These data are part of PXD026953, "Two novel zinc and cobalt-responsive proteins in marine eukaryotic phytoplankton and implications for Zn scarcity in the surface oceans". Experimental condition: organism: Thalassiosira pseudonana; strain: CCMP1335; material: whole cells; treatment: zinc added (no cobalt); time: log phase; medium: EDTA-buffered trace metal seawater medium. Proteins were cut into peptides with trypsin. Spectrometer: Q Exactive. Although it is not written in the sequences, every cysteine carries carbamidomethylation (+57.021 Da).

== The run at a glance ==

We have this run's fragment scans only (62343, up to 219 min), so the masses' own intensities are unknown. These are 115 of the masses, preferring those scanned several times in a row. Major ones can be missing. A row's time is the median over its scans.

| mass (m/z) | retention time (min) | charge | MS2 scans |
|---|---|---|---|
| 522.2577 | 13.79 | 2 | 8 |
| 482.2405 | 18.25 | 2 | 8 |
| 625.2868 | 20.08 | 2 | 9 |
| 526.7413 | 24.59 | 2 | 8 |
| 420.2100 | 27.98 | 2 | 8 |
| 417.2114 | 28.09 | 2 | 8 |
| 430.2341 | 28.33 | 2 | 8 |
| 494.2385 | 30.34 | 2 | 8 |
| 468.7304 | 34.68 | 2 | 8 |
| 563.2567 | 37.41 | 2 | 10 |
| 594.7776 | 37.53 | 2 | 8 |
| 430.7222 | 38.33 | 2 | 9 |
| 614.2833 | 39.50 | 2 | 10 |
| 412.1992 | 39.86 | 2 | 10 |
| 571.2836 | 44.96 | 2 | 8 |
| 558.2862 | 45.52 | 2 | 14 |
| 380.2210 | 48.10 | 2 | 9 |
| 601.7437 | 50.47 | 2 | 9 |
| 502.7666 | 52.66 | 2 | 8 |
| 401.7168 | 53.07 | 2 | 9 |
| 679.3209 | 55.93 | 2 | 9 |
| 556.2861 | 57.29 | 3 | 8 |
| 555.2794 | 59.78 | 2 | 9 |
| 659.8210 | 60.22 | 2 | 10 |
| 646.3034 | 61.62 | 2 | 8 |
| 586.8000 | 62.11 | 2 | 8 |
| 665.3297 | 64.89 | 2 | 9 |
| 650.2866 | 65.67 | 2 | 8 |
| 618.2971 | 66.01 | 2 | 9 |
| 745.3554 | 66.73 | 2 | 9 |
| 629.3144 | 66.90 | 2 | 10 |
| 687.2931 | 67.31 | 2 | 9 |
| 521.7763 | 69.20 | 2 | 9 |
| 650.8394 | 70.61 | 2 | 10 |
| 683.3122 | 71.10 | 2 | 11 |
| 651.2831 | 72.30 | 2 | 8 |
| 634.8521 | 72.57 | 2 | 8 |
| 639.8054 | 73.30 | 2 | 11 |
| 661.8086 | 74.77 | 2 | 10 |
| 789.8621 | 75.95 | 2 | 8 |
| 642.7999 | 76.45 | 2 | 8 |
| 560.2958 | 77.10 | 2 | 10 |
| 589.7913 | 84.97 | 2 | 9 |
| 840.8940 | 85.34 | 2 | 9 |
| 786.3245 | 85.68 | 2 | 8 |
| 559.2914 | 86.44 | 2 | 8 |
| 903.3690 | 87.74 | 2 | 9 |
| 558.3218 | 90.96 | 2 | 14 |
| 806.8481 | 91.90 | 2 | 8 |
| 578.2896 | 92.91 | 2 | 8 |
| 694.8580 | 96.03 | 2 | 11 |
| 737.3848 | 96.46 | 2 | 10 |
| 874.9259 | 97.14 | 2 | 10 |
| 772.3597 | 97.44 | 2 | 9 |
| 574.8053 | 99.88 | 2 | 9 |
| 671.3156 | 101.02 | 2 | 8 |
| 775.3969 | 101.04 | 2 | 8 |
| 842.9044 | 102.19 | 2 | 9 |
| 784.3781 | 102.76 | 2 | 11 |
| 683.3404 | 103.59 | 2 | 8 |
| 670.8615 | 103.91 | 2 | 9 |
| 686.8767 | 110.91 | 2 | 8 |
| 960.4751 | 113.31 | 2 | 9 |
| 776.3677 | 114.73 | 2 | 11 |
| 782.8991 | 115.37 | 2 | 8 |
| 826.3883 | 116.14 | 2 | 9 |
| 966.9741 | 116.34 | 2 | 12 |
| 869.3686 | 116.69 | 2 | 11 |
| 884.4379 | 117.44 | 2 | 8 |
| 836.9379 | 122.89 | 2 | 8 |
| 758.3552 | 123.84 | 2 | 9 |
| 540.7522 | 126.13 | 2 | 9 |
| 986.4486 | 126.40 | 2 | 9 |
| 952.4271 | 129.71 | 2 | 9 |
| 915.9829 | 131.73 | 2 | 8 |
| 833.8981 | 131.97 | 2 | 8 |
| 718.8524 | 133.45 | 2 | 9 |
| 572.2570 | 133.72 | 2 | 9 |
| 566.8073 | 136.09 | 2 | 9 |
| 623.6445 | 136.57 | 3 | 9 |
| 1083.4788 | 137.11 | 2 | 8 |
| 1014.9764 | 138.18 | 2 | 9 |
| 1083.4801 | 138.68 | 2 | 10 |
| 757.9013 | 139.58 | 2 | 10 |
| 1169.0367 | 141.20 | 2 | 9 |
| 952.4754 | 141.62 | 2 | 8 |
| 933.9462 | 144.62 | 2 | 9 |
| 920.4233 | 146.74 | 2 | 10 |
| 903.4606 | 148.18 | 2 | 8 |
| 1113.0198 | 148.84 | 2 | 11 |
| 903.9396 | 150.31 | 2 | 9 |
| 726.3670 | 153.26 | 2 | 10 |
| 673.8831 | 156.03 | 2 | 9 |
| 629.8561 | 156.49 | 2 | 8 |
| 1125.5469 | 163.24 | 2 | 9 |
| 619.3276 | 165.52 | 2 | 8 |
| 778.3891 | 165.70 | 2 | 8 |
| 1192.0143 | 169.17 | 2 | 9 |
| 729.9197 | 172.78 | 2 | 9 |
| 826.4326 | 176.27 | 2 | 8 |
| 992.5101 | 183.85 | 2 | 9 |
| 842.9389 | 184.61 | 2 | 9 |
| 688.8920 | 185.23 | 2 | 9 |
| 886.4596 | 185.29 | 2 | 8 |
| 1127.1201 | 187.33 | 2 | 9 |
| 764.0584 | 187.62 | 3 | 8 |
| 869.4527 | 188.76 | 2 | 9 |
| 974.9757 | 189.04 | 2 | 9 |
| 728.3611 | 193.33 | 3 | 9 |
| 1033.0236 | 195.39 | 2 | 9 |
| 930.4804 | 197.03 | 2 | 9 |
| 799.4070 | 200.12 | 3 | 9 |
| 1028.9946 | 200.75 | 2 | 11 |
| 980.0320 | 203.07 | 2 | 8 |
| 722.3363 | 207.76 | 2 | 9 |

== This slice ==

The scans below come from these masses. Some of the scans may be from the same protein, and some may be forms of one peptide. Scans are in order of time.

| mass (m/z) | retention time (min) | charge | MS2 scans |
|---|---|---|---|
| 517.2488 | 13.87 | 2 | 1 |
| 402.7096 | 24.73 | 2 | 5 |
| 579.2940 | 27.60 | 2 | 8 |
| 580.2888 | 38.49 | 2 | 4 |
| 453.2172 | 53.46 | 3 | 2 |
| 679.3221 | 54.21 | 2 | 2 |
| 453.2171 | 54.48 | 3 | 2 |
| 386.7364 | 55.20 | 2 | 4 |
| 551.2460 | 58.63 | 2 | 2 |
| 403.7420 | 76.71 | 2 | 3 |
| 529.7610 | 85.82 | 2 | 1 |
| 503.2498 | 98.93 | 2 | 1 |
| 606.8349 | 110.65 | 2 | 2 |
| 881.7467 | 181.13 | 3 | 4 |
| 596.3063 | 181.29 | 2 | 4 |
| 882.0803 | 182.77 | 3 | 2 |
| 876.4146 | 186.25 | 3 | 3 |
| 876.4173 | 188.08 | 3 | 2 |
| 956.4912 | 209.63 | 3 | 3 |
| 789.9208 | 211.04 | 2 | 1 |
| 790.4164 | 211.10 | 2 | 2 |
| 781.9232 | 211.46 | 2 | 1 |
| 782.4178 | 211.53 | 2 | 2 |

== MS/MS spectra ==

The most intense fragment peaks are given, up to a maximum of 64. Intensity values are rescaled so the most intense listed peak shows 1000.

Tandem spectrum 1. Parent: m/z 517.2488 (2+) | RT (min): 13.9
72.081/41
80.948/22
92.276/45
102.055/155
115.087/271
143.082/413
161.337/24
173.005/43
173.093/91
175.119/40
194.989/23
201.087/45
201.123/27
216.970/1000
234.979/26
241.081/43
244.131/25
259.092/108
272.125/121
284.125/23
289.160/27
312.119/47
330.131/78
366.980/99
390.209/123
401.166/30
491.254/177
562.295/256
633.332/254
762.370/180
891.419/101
Best match: AAEEAATTNR (prob. 0.99)
From: RL7, ribosomal protein 7 (RL7, B8BV47, Thalassiosira pseudonana)
Identified fragments: y1 +R (175.12), y2 +N (289.16), y3 +T (390.21), y4 +T (491.25), y5 +A (562.30), y6 +A (633.33), y7 +E (762.37), y8 +E (891.42), b2 +AA (143.08), b3 +E (272.13), b4 +E (401.17), a2 (115.09), a3 (244.13), internal AT (173.09), internal AE (201.09), internal EE-H2O (241.08), internal EE (259.09), internal AEE-H2O (312.12), internal AEE (330.13), Imm-E (102.06)

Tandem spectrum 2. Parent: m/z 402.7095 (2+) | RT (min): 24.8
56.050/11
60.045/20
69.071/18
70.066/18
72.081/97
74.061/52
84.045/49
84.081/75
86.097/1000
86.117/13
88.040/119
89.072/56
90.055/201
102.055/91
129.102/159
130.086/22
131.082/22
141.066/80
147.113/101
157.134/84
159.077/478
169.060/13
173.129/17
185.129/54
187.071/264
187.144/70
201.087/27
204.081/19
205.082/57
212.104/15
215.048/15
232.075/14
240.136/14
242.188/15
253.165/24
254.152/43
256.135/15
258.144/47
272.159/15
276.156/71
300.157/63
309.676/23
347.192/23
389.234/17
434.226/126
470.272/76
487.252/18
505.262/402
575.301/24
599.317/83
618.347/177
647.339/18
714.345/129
Best match: DAIASAEK (prob. 0.99)
From: RL7, ribosomal protein 7 (RL7, B8BV47, Thalassiosira pseudonana)
Identified fragments: y1 +K (147.11), y2 +E (276.16), y3 +A (347.19), y4 +S (434.23), y5 +A (505.26), y6 +I (618.35), y6 2+ (309.68), b2 +DA (187.07), b3 +I (300.16), y1-H2O (129.10), y1-NH3 (130.09), y2-H2O (258.14), y5-H2O (487.25), b2-H2O (169.06), a1 (88.04), a2 (159.08), a3 (272.16), internal AI-CO (157.13), internal AI (185.13), internal AE (201.09), Imm-S (60.05), Imm-E-H2O (84.05), Imm-K-NH3 (84.08), Imm-L/I (86.10), Imm-E (102.06)

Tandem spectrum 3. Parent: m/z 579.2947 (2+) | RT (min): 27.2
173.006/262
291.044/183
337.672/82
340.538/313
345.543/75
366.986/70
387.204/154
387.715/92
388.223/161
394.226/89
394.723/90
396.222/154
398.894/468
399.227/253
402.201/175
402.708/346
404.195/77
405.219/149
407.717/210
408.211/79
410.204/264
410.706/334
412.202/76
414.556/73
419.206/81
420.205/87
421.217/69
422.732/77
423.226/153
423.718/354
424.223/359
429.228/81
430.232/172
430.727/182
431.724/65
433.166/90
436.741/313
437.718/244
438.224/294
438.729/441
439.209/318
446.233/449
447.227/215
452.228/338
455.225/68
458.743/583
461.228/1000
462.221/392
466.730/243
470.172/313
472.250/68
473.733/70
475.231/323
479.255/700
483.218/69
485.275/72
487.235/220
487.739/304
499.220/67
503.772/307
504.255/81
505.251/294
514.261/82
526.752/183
Best match: GTRNNEPNVR as its M+1 isotope (prob. 0.35)
From: Uncharacterized protein (CDEB00056_LOCUS22123, A0A7S3QH27, Chaetoceros debilis), if the peptide is right
Identified fragments: y3 +NVR (388.22), y4 +P (485.28), b4 (429.23), b9-NH3 2+ (483.22)

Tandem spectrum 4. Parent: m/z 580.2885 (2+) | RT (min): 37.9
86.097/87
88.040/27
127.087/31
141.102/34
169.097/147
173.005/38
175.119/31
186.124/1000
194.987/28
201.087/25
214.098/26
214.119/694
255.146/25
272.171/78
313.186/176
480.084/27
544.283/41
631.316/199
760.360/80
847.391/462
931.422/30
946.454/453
Best match: NVVSESSANPR (prob. 0.99)
From: Pyrophosphate--fructose 6-phosphate 1-phosphotransferase (PFK2, B8BZ41, Thalassiosira pseudonana)
Identified fragments: y1 +R (175.12), y2 +P (272.17), y5 +SAN (544.28), y6 +S (631.32), y7 +E (760.36), y8 +S (847.39), y9 +V (946.45), b2 +NV (214.12), b3 +V (313.19), y2-NH3 (255.15), a2 (186.12)

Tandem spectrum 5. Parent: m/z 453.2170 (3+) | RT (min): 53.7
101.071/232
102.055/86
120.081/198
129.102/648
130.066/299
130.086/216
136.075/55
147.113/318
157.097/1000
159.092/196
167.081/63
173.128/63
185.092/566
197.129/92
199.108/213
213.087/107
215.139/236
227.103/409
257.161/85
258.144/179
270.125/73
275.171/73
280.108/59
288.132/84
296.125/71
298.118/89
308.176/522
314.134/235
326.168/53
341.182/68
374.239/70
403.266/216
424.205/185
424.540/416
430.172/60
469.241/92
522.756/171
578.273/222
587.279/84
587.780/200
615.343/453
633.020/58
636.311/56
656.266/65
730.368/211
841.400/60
Best match: SPEWQDPDKQK (prob. 0.99)
From: Ftr1_plasma membrane iron permease (THAPSDRAFT_268009, B8BQL6, Thalassiosira pseudonana)
Identified fragments: y1 +K (147.11), y2 +Q (275.17), y3 +K (403.27), y5 +PD (615.34), y5 2+ (308.18), y6 +D (730.37), y8 2+ +WQ (522.76), y9 2+ +E (587.28), y10 3+ +P (424.21), b2 +SP (185.09), b3 +E (314.13), y1-H2O (129.10), y1-NH3 (130.09), y2-H2O (257.16), y2-NH3 (258.14), y7-NH3 (841.40), y9-H2O 2+ (578.27), b2-H2O (167.08), b3-H2O (296.13), a2 (157.10), internal PE-CO (199.11), internal DP (213.09), internal PE (227.10), internal PDK (341.18), internal WQD (430.17), internal PDKQ (469.24), internal PEWQD (656.27), Imm-Q (101.07), Imm-E (102.06), Imm-W (159.09)

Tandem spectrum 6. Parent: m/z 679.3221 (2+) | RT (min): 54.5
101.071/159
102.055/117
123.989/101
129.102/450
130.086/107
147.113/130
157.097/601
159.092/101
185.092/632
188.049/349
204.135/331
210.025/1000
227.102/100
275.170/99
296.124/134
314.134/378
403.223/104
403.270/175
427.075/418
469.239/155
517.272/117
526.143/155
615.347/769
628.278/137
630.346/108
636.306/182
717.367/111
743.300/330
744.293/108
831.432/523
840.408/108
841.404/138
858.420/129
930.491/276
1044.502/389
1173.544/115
Same neutral mass as scan 5, at another charge. Shared peaks include that scan's b2, b3, y1, y2, y3 and y5.
Best match: SPEWQDPDKQK (prob. 0.99)
From: Ftr1_plasma membrane iron permease (THAPSDRAFT_268009, B8BQL6, Thalassiosira pseudonana)
Identified fragments: y1 +K (147.11), y2 +Q (275.17), y3 +K (403.27), y5 +PD (615.35), y7 +QD (858.42), y8 +W (1044.50), y9 +E (1173.54), b2 +SP (185.09), b3 +E (314.13), b5 +WQ (628.28), b6 +D (743.30), y1-H2O (129.10), y1-NH3 (130.09), y7-H2O (840.41), y7-NH3 (841.40), b3-H2O (296.12), a2 (157.10), internal PE (227.10), internal PDKQ (469.24), Imm-Q (101.07), Imm-E (102.06), Imm-W (159.09)

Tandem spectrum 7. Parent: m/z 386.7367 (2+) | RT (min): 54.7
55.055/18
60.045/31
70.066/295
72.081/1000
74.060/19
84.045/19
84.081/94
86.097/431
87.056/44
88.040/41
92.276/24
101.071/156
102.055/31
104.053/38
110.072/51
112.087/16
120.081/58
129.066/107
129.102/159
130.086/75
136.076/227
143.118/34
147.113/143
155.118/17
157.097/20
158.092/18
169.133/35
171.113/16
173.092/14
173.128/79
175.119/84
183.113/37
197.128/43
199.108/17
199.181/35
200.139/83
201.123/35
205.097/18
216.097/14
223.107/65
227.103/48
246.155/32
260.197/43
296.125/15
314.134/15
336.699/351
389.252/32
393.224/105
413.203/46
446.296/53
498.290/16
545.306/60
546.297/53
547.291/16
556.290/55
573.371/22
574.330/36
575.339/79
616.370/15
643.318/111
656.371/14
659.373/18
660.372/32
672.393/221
Best match: VPESVLK as its M+1 isotope (prob. 0.99)
From: RL7, ribosomal protein 7 (RL7, B8BV47, Thalassiosira pseudonana)
Identified fragments: y1 +K (147.11), y2 +L (260.20), y4 +SV (446.30), y5 +E (575.34), y6 +P (672.39), y6 2+ (336.70), b2 +VP (197.13), b4 +ES (413.20), y1-H2O (129.10), y1-NH3 (130.09), a2 (169.13), internal PE-CO (199.11), internal PE (227.10), internal PES-H2O (296.13), internal PES (314.13), Imm-S (60.05), Imm-P (70.07), Imm-V (72.08), Imm-E-H2O (84.05), Imm-K-NH3 (84.08), Imm-L/I (86.10), Imm-E (102.06)

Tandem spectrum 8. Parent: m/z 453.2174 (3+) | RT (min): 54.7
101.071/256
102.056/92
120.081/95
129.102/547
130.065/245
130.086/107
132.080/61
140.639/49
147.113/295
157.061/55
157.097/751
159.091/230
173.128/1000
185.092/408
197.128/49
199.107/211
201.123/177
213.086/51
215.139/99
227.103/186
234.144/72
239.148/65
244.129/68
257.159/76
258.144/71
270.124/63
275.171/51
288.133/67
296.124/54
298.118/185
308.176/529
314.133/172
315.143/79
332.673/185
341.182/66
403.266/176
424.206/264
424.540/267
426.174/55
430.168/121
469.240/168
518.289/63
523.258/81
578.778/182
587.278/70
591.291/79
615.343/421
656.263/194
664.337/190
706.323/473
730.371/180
Same neutral mass as scan 6, at another charge and at about the same time. The peaks in common include that scan's b2, b3, y1, y2, y3 and y5.
Best match: SPEWQDPDKQK (prob. 0.99)
From: Ftr1_plasma membrane iron permease (THAPSDRAFT_268009, B8BQL6, Thalassiosira pseudonana)
Identified fragments: y1 +K (147.11), y2 +Q (275.17), y3 +K (403.27), y4 +D (518.29), y5 +P (615.34), y5 2+ (308.18), y6 +D (730.37), y9 2+ +EWQ (587.28), y10 3+ +P (424.21), b2 +SP (185.09), b3 +E (314.13), y1-H2O (129.10), y1-NH3 (130.09), y2-H2O (257.16), y2-NH3 (258.14), b3-H2O (296.12), a2 (157.10), internal PDK (341.18), internal WQD (430.17), internal PDKQ (469.24), internal PEWQD (656.26), Imm-Q (101.07), Imm-E (102.06), Imm-W (159.09), y10 3+ isotope (424.54)

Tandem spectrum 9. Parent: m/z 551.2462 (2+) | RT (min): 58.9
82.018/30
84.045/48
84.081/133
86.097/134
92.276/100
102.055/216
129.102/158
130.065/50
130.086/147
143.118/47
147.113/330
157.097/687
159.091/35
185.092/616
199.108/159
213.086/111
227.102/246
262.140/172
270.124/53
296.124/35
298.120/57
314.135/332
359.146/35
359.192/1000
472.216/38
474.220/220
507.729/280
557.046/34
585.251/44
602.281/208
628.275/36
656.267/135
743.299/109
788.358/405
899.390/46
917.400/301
Compared with scan 5, the neutral mass is about 256.15 Da lighter. Recurring here: that scan's b2, b3 and y1. Shifted by that mass: scan 5's y5 to 359.19 (y3 here), y6 to 474.22 (y4 here).
Best match: SPEWQDPDK (prob. 0.99)
From: Ftr1_plasma membrane iron permease (THAPSDRAFT_268009, B8BQL6, Thalassiosira pseudonana)
Identified fragments: y1 +K (147.11), y2 +D (262.14), y3 +P (359.19), y4 +D (474.22), y5 +Q (602.28), y6 +W (788.36), y7 +E (917.40), y8 2+ +P (507.73), b2 +SP (185.09), b3 +E (314.14), b5 +WQ (628.28), b6 +D (743.30), y1-H2O (129.10), y1-NH3 (130.09), y5-NH3 (585.25), y7-H2O (899.39), b3-H2O (296.12), a2 (157.10), internal PE-CO (199.11), internal DP (213.09), internal PE (227.10), internal PEWQD (656.27), Imm-E-H2O (84.05), Imm-K-NH3 (84.08), Imm-E (102.06), Imm-W (159.09)

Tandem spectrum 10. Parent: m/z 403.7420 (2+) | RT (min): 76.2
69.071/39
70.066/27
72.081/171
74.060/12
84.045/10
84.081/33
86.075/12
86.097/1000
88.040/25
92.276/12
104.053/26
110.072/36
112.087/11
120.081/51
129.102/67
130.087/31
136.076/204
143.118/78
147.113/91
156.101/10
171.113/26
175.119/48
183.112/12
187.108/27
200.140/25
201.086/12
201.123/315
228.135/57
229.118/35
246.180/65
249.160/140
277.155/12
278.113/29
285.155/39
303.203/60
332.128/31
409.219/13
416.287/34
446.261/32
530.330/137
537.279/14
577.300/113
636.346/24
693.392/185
Best match: IYNIGVK (prob. 0.99)
From: Ftr1_plasma membrane iron permease (THAPSDRAFT_268009, B8BQL6, Thalassiosira pseudonana)
Identified fragments: y1 +K (147.11), y2 +V (246.18), y3 +G (303.20), y4 +I (416.29), y5 +N (530.33), y6 +Y (693.39), b2 +IY (277.16), y1-H2O (129.10), y1-NH3 (130.09), a2 (249.16), internal IG-CO (143.12), internal IG (171.11), internal NI-CO (200.14), internal NI (228.14), internal YN (278.11), internal NIG (285.16), Imm-V (72.08), Imm-K-NH3 (84.08), Imm-L/I (86.10), Imm-Y (136.08)

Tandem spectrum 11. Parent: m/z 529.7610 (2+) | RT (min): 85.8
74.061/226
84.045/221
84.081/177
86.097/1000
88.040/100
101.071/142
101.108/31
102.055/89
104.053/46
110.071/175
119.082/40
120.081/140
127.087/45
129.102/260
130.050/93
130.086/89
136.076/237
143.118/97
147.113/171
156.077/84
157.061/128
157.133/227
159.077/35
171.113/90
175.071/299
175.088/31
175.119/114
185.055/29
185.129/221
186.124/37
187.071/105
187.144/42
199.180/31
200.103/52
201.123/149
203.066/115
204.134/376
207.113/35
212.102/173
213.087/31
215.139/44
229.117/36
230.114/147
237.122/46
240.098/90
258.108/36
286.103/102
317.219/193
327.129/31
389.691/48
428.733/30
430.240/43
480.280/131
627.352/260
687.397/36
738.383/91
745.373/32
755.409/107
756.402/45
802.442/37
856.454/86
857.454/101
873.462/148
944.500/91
Best match: DSTQFYLGK (prob. 0.99)
From: RL35A, ribosomal protein 35A 60S large ribosomal subunit (RL35A, B8C8U7, Thalassiosira pseudonana)
Identified fragments: y1 +K (147.11), y2 +G (204.13), y3 +L (317.22), y4 +Y (480.28), y5 +F (627.35), y6 +Q (755.41), y7 +T (856.45), y7 2+ (428.73), b2 +DS (203.07), y1-H2O (129.10), y1-NH3 (130.09), y2-H2O (186.12), y6-NH3 (738.38), b2-H2O (185.06), b3-H2O (286.10), a1 (88.04), a2 (175.07), internal LG-CO (143.12), internal LG (171.11), internal TQ-H2O (212.10), internal TQ (230.11), Imm-T (74.06), Imm-Q-NH3 (84.05), Imm-K-NH3 (84.08), Imm-L/I (86.10), Imm-Q (101.07), Imm-K (101.11), Imm-F (120.08), Imm-Y (136.08)

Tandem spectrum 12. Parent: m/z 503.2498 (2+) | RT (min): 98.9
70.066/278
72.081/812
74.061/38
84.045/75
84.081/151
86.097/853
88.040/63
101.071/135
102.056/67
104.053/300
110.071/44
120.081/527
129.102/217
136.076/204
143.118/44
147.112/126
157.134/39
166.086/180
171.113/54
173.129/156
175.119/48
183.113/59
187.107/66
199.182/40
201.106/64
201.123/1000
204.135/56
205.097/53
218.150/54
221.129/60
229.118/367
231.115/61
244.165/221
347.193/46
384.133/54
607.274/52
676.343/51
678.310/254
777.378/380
Best match: DIVAEMEAK (prob. 0.99)
From: Pyrophosphate--fructose 6-phosphate 1-phosphotransferase (PFK2, B8BZ41, Thalassiosira pseudonana)
Identified fragments: y1 +K (147.11), y2 +A (218.15), y3 +E (347.19), y5 +EM (607.27), y6 +A (678.31), y7 +V (777.38), b2 +DI (229.12), y1-H2O (129.10), a1 (88.04), a2 (201.12), internal VA-CO (143.12), internal VA (171.11), Imm-V (72.08), Imm-E-H2O (84.05), Imm-K-NH3 (84.08), Imm-L/I (86.10), Imm-E (102.06), Imm-M (104.05)

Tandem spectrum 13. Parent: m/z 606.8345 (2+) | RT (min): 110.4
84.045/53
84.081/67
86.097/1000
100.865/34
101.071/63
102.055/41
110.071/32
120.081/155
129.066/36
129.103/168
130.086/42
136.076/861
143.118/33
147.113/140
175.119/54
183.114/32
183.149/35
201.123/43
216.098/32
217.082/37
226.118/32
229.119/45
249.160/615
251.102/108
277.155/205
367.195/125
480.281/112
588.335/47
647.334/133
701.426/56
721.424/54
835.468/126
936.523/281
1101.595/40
Best match: LYTNGAILGYK (prob. 0.99)
From: RL35A, ribosomal protein 35A 60S large ribosomal subunit (RL35A, B8C8U7, Thalassiosira pseudonana)
Identified fragments: y1 +K (147.11), y3 +GY (367.20), y4 +L (480.28), y7 +GAI (721.42), y8 +N (835.47), y9 +T (936.52), b2 +LY (277.16), y1-H2O (129.10), y1-NH3 (130.09), a2 (249.16), internal GA-CO (101.07), internal GA (129.07), internal TN (216.10), Imm-K-NH3 (84.08), Imm-L/I (86.10), Imm-Y (136.08)

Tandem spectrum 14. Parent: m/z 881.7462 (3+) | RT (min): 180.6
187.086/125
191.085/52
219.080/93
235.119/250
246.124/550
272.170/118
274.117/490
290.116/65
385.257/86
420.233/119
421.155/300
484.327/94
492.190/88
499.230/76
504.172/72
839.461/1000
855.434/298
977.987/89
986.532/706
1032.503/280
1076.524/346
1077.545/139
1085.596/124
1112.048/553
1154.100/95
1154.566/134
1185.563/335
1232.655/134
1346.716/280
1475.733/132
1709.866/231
Best match: SWM[+15.9949]AAQDQPHENFVFPEEVLPR (prob. 0.99)
From: Photosystem II D2 protein (psbD, A0T0T0, Thalassiosira pseudonana)
Identified fragments: y2 +PR (272.17), y3 +L (385.26), y4 +V (484.33), y7 +PEE (839.46), y7 2+ (420.23), y8 +F (986.53), y9 +V (1085.60), y10 +F (1232.66), y11 +N (1346.72), y12 +E (1475.73), y14 +PH (1709.87), y14 2+ (855.43), y18 2+ (1076.52), y19 2+ +A (1112.05), y20 2+ +M[+15.9949] (1185.56), b2 +SW (274.12), b3 +M[+15.9949] (421.16), b4 +A (492.19), y17-NH3 2+ (1032.50), b5-CH4SO (499.23), a2 (246.12), internal M[+15.9949]A-CO (191.09), internal M[+15.9949]A (219.08), internal PH (235.12), internal M[+15.9949]AA (290.12)

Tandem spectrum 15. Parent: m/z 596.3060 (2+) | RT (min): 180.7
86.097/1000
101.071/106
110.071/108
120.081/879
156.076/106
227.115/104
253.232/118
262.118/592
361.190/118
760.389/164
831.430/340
Best match: FNVAWNVWR (prob. 0.99)
From: Ftr1_plasma membrane iron permease (THAPSDRAFT_268009, B8BQL6, Thalassiosira pseudonana)
Identified fragments: y5 (760.39), b2 +FN (262.12), b3 +V (361.19), b7 (831.43), Imm-F (120.08)

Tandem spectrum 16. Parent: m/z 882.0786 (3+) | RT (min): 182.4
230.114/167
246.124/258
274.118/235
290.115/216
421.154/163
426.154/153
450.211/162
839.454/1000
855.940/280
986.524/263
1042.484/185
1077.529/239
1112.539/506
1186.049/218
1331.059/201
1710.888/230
Against scan 14, the neutral mass is about 1.00 Da heavier. Recurring here: that scan's b2, b3, y7 and y8. Shifted by that mass, divided by the ion's charge: scan 14's y14 2+ to 855.94, y19 2+ to 1112.54, y20 2+ to 1186.05.
Best match: SWM[+15.9949]AAQDQPHEN[+0.9840]FVFPEEVLPR (prob. 0.50)
From: Photosystem II D2 protein (psbD, A0T0T0, Thalassiosira pseudonana), if the peptide is right
Identified fragments: y7 (839.45), y8 +F (986.52), y14 2+ (855.94), y19 2+ (1112.54), y20 2+ +M[+15.9949] (1186.05), b2 +SW (274.12), b3 +M[+15.9949] (421.15), a2 (246.12), internal M[+15.9949]AA (290.12)

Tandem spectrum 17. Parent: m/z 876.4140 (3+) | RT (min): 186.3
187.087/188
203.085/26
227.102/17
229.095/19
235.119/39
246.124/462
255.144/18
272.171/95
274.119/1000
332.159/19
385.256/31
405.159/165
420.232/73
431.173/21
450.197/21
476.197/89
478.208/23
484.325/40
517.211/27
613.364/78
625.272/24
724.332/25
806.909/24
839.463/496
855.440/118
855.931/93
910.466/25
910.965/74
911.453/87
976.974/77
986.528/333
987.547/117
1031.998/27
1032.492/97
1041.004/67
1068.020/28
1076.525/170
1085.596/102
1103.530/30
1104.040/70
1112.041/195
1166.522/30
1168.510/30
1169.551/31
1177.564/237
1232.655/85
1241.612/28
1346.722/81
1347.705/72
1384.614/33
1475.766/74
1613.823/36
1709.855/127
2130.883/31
Compared with scan 14, the neutral mass is about 16.00 Da lighter. The peaks in common include scan 14's y8, y9, y10, y11, y14, y14 2+, y18 2+ and y19 2+. Moved by the same mass, divided by the ion's charge: scan 14's b3 to 405.16, b4 to 476.20, y20 2+ to 1177.56.
Best match: SWMAAQDQPHENFVFPEEVLPR (prob. 0.99)
From: Photosystem II D2 protein (psbD, A0T0T0, Thalassiosira pseudonana)
Identified fragments: y2 +PR (272.17), y3 +L (385.26), y4 +V (484.33), y5 +E (613.36), y7 +PE (839.46), y7 2+ (420.23), y8 +F (986.53), y9 +V (1085.60), y10 +F (1232.66), y11 +N (1346.72), y12 +E (1475.77), y13 2+ +H (806.91), y14 +P (1709.86), y14 2+ (855.44), y16 2+ +DQ (976.97), y17 2+ +Q (1041.00), y18 2+ +A (1076.53), y19 2+ +A (1112.04), y20 2+ +M (1177.56), b2 +SW (274.12), b3 +M (405.16), b4 +A (476.20), y2-NH3 (255.14), y15-H2O 2+ (910.47), y17-H2O 2+ (1032.00), y17-NH3 2+ (1032.49), y18-NH3 2+ (1068.02), y19-NH3 2+ (1103.53), a2 (246.12), internal MA (203.09), internal PE (227.10), internal PH (235.12), internal DQPH (478.21), internal PHENF (625.27), y19-NH3 2+ isotope (1104.04)

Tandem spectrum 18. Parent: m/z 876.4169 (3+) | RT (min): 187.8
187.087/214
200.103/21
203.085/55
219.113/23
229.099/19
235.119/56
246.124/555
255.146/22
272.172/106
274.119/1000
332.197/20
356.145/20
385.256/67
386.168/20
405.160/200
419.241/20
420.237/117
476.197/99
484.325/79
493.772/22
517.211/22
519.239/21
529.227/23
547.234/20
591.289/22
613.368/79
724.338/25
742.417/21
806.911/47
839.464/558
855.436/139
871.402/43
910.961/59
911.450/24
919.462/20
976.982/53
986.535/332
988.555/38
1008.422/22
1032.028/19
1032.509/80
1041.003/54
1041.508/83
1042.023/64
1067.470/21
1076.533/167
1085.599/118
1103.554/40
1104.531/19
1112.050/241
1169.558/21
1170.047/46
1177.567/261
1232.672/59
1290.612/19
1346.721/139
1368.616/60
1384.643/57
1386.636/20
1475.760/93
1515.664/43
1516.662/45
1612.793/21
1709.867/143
Same precursor as scan 17, but 2 min later. Shared peaks include that scan's y13 2+, y14, y14 2+, y16 2+, y17 2+, y18 2+, y19 2+ and y20 2+.
Best match: SWMAAQDQPHENFVFPEEVLPR (prob. 0.99)
From: Photosystem II D2 protein (psbD, A0T0T0, Thalassiosira pseudonana)
Identified fragments: y2 +PR (272.17), y3 +L (385.26), y4 +V (484.33), y5 +E (613.37), y6 +E (742.42), y7 +P (839.46), y7 2+ (420.24), y8 +F (986.54), y8 2+ (493.77), y9 +V (1085.60), y10 +F (1232.67), y11 +N (1346.72), y12 +E (1475.76), y13 2+ +H (806.91), y14 +P (1709.87), y14 2+ (855.44), y15 2+ +Q (919.46), y16 2+ +D (976.98), y17 2+ +Q (1041.00), y18 2+ +A (1076.53), y19 2+ +A (1112.05), y20 2+ +M (1177.57), b2 +SW (274.12), b3 +M (405.16), b4 +A (476.20), b5 +A (547.23), y2-NH3 (255.15), y15-NH3 2+ (910.96), y17-NH3 2+ (1032.51), b5-H2O (529.23), a2 (246.12), a5 (519.24), internal AQ (200.10), internal MA (203.09), internal PH (235.12), internal PEE (356.15), internal AAQD (386.17), internal PHENFV (724.34), y17 2+ isotope (1041.51)

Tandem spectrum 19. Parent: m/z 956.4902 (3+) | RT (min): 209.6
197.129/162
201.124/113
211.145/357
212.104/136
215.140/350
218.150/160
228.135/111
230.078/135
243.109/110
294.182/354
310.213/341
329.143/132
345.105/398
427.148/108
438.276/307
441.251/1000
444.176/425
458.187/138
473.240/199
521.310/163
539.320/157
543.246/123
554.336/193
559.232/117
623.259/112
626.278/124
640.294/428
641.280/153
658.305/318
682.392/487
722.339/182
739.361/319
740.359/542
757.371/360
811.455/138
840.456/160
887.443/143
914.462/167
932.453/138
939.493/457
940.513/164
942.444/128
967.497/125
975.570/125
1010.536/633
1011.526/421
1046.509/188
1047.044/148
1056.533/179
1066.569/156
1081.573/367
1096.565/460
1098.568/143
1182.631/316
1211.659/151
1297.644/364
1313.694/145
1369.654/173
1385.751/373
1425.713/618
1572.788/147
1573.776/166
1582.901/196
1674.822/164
Best match: TIDNDVVPIVQTFGADTAAEQGAIFFK (prob. 0.99)
From: Pyrophosphate--fructose 6-phosphate 1-phosphotransferase (PFK2, B8BZ41, Thalassiosira pseudonana)
Identified fragments: y2 +FK (294.18), y3 +F (441.25), y4 +I (554.34), y6 +GA (682.39), y8 +EQ (939.49), y9 +A (1010.54), y10 +A (1081.57), y11 +T (1182.63), y12 +D (1297.64), y14 +GA (1425.71), y15 +F (1572.79), b2 +TI (215.14), b5 +DND (559.23), b6 +V (658.31), b7 +V (757.37), b9 +PI (967.50), b10 +V (1066.57), y18-NH3 2+ (942.44), y20-H2O 2+ (1047.04), y21-H2O 2+ (1096.57), b2-H2O (197.13), b6-H2O (640.29), b6-NH3 (641.28), b7-H2O (739.36), b7-NH3 (740.36), internal PI (211.15), internal VQ (228.14), internal DN (230.08), internal VPI (310.21), internal NDV (329.14), internal DND (345.11), internal DNDV (444.18), internal IDND (458.19), internal PIVQT (539.32)

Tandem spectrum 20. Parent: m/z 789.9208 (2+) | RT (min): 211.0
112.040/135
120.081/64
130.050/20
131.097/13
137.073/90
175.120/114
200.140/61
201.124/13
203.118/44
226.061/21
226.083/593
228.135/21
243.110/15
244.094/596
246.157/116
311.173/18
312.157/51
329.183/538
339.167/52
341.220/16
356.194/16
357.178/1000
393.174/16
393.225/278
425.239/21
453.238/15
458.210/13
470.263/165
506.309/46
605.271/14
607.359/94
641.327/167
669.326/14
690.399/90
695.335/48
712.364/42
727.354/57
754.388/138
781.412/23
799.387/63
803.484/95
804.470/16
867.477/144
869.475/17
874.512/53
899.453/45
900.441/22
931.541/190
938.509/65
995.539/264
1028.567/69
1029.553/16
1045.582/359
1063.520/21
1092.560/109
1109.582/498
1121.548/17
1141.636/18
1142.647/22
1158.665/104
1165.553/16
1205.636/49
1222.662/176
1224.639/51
Best match: [+42.0106]-SNLLNGAIM[+15.9949]TIFAR (prob. 0.99)
From: Ftr1_plasma membrane iron permease (THAPSDRAFT_268009, B8BQL6, Thalassiosira pseudonana)
Identified fragments: y1 +R (175.12), y2 +A (246.16), y3 +F (393.23), y4 +I (506.31), y5 +T (607.36), y6 +M[+15.9949] (754.39), y7 +I (867.48), y8 +A (938.51), y9 +G (995.54), y10 +N (1109.58), y11 +L (1222.66), b1 +[+42.0106]-S (130.05), b2 +N (244.09), b3 +L (357.18), b4 +L (470.26), b6 +NG (641.33), b7 +A (712.36), y6-CH4SO (690.40), y7-CH4SO (803.48), y7-H2O 2+ (425.24), y8-CH4SO (874.51), y9-CH4SO (931.54), y10-CH4SO (1045.58), y10-NH3 (1092.56), y11-CH4SO (1158.67), y11-NH3 (1205.64), b2-H2O (226.08), b3-H2O (339.17), b4-NH3 (453.24), b7-NH3 (695.34), a3 (329.18), p-NH3 2+ (781.41), internal NL-CO (200.14), internal NL (228.14), internal NGA (243.11), internal NLL (341.22), internal LNGA (356.19), Imm-F (120.08)

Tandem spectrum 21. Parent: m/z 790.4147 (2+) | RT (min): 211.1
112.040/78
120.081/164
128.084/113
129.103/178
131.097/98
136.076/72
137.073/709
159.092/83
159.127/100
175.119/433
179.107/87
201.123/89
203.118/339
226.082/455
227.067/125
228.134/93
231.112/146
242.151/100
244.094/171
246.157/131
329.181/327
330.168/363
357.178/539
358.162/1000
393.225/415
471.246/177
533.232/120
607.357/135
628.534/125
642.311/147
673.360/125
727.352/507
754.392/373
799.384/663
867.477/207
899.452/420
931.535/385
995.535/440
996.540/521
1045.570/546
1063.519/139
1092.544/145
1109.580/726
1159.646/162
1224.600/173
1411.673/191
Best match: [+42.0106]-SDLLNGAIM[+15.9949]TIFAR (prob. 0.99)
From: Ftr1_plasma membrane iron permease (THAPSDRAFT_268009, B8BQL6, Thalassiosira pseudonana) (or a close relative)
Identified fragments: y1 +R (175.12), y2 +A (246.16), y3 +F (393.23), y5 +TI (607.36), y6 +M[+15.9949] (754.39), y7 +I (867.48), y9 +GA (995.54), y10 +N (1109.58), b3 +[+42.0106]-SDL (358.16), b4 +L (471.25), b6 +NG (642.31), y9-CH4SO (931.54), y10-NH3 (1092.54), b2-H2O (227.07), a3 (330.17), internal GAI (242.15), Imm-F (120.08), y9 isotope (996.54)

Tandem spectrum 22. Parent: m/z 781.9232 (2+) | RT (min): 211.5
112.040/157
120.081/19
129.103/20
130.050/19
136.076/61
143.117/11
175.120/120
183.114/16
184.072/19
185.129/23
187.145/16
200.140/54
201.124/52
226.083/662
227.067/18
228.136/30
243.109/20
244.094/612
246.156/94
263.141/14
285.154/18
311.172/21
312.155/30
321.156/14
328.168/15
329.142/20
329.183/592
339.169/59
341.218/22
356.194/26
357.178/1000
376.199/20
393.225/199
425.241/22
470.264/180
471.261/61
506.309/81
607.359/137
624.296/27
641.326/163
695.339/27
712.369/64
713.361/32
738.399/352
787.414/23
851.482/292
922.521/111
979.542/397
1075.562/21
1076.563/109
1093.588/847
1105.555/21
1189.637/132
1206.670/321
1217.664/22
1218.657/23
Compared with scan 20, this peptide measures about 16.00 Da lighter. The peaks in common include scan 20's b4, b6, b7, y1, y2, y3, y4 and y5. Shifted by that mass: that scan's y6 to 738.40, y7 to 851.48, y8 to 922.52, y9 to 979.54, y10 to 1093.59.
Best match: [+42.0106]-SNLLNGAIMTIFAR (prob. 0.99)
From: Ftr1_plasma membrane iron permease (THAPSDRAFT_268009, B8BQL6, Thalassiosira pseudonana)
Identified fragments: y1 +R (175.12), y2 +A (246.16), y3 +F (393.23), y4 +I (506.31), y5 +T (607.36), y6 +M (738.40), y7 +I (851.48), y8 +A (922.52), y9 +G (979.54), y10 +N (1093.59), y11 +L (1206.67), b1 +[+42.0106]-S (130.05), b2 +N (244.09), b3 +L (357.18), b4 +L (470.26), b6 +NG (641.33), b7 +A (712.37), y3-NH3 (376.20), y10-NH3 (1076.56), y11-NH3 (1189.64), b2-H2O (226.08), b2-NH3 (227.07), b3-H2O (339.17), b6-NH3 (624.30), b7-NH3 (695.34), a3 (329.18), internal AI (185.13), internal NL-CO (200.14), internal NL (228.14), internal NGA (243.11), internal LNG (285.15), internal NLL (341.22), internal LNGA (356.19), Imm-F (120.08)

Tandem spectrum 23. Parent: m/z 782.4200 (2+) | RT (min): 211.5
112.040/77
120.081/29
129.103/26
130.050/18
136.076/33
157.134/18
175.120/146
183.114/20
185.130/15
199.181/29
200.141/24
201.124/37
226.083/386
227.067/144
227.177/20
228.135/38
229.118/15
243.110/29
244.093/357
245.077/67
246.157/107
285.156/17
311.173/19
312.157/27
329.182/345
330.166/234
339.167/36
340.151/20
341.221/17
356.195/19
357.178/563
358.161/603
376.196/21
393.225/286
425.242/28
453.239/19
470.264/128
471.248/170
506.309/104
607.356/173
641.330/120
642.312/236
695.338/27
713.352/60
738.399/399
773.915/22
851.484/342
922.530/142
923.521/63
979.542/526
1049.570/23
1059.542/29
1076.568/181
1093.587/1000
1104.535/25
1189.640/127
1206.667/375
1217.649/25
Relative to scan 21, the neutral mass is about 15.99 Da lighter. Shared peaks include that scan's b3, b4, b6, y1, y2, y3 and y5. Shifted by that mass: scan 21's y6 to 738.40, y7 to 851.48, y9 to 979.54, y10 to 1093.59.
Best match: [+42.0106]-SDLLNGAIMTIFAR (prob. 0.90)
From: Ftr1_plasma membrane iron permease (THAPSDRAFT_268009, B8BQL6, Thalassiosira pseudonana) (or a close relative)
Identified fragments: y1 +R (175.12), y2 +A (246.16), y3 +F (393.23), y4 +I (506.31), y5 +T (607.36), y6 +M (738.40), y7 +I (851.48), y8 +A (922.53), y9 +G (979.54), y10 +N (1093.59), y11 +L (1206.67), b1 +[+42.0106]-S (130.05), b2 +D (245.08), b3 +L (358.16), b4 +L (471.25), b6 +NG (642.31), b7 +A (713.35), y3-NH3 (376.20), y10-NH3 (1076.57), y11-NH3 (1189.64), b2-H2O (227.07), b3-H2O (340.15), b4-H2O (453.24), b7-H2O (695.34), a3 (330.17), p-NH3 2+ (773.92), internal AI-CO (157.13), internal AI (185.13), internal LL-CO (199.18), internal LN-CO (200.14), internal DL-CO (201.12), internal LL (227.18), internal LN (228.14), internal DL (229.12), internal NGA (243.11), internal LNG (285.16), internal LLN (341.22), internal LNGA (356.20), Imm-F (120.08)

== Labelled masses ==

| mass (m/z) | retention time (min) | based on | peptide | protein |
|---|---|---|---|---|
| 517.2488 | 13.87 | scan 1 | AAEEAATTNR | RL7 |
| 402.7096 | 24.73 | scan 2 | DAIASAEK | RL7 |
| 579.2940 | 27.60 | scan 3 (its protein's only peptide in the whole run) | GTRNNEPNVR as its M+1 isotope (only a guess) | Uncharacterized protein (A0A7S3QH27), if the peptide is right (rests on one peptide) |
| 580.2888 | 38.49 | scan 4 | NVVSESSANPR | PFK2 |
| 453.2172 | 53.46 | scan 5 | SPEWQDPDKQK | Ftr1_plasma membrane iron permease (B8BQL6) |
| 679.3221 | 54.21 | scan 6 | SPEWQDPDKQK | Ftr1_plasma membrane iron permease (B8BQL6) |
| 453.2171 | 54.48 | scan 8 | SPEWQDPDKQK | Ftr1_plasma membrane iron permease (B8BQL6) |
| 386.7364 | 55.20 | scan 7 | VPESVLK as its M+1 isotope | RL7 |
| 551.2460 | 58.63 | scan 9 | SPEWQDPDK | Ftr1_plasma membrane iron permease (B8BQL6) |
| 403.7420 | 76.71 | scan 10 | IYNIGVK | Ftr1_plasma membrane iron permease (B8BQL6) |
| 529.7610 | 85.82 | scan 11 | DSTQFYLGK | RL35A |
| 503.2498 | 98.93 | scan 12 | DIVAEMEAK | PFK2 |
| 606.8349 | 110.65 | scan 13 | LYTNGAILGYK | RL35A |
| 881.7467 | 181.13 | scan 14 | SWM[+15.9949]AAQDQPHENFVFPEEVLPR | psbD |
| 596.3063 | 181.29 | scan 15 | FNVAWNVWR | Ftr1_plasma membrane iron permease (B8BQL6) |
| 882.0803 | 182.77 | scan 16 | SWM[+15.9949]AAQDQPHEN[+0.9840]FVFPEEVLPR (uncertain) | psbD, if the peptide is right |
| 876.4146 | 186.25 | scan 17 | SWMAAQDQPHENFVFPEEVLPR | psbD |
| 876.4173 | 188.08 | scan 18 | SWMAAQDQPHENFVFPEEVLPR | psbD |
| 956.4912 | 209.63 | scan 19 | TIDNDVVPIVQTFGADTAAEQGAIFFK | PFK2 |
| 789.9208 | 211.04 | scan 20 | [+42.0106]-SNLLNGAIM[+15.9949]TIFAR | Ftr1_plasma membrane iron permease (B8BQL6) |
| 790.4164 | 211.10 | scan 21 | [+42.0106]-SDLLNGAIM[+15.9949]TIFAR | Ftr1_plasma membrane iron permease (B8BQL6) (or a close relative) |
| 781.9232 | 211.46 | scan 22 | [+42.0106]-SNLLNGAIMTIFAR | Ftr1_plasma membrane iron permease (B8BQL6) |
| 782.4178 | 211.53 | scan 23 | [+42.0106]-SDLLNGAIMTIFAR | Ftr1_plasma membrane iron permease (B8BQL6) (or a close relative) |

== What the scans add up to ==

- Scans 1, 2 and 7: 3 peptides of RL7, ribosomal protein 7 (RL7, B8BV47, Thalassiosira pseudonana). These scans cover residues 5-11, 40-47 and 54-63 of its 241 residues.
- Scans 4, 12 and 19: 3 peptides of Pyrophosphate--fructose 6-phosphate 1-phosphotransferase (PFK2, B8BZ41, Thalassiosira pseudonana). These scans cover residues 156-193 and 280-288 of its 407 residues.
- Scans 5, 6, 8, 9, 10, 15, 20, 21, 22 and 23: 6 peptides of Ftr1_plasma membrane iron permease (THAPSDRAFT_268009, B8BQL6, Thalassiosira pseudonana). These scans cover residues 2-15, 34-44, 133-141 and 227-233 of its 365 residues. 1 of the peptides could also come from a close relative.
- Scans 11 and 13: 2 peptides of RL35A, ribosomal protein 35A 60S large ribosomal subunit (RL35A, B8C8U7, Thalassiosira pseudonana). These scans cover residues 11-21 and 43-51 of its 113 residues.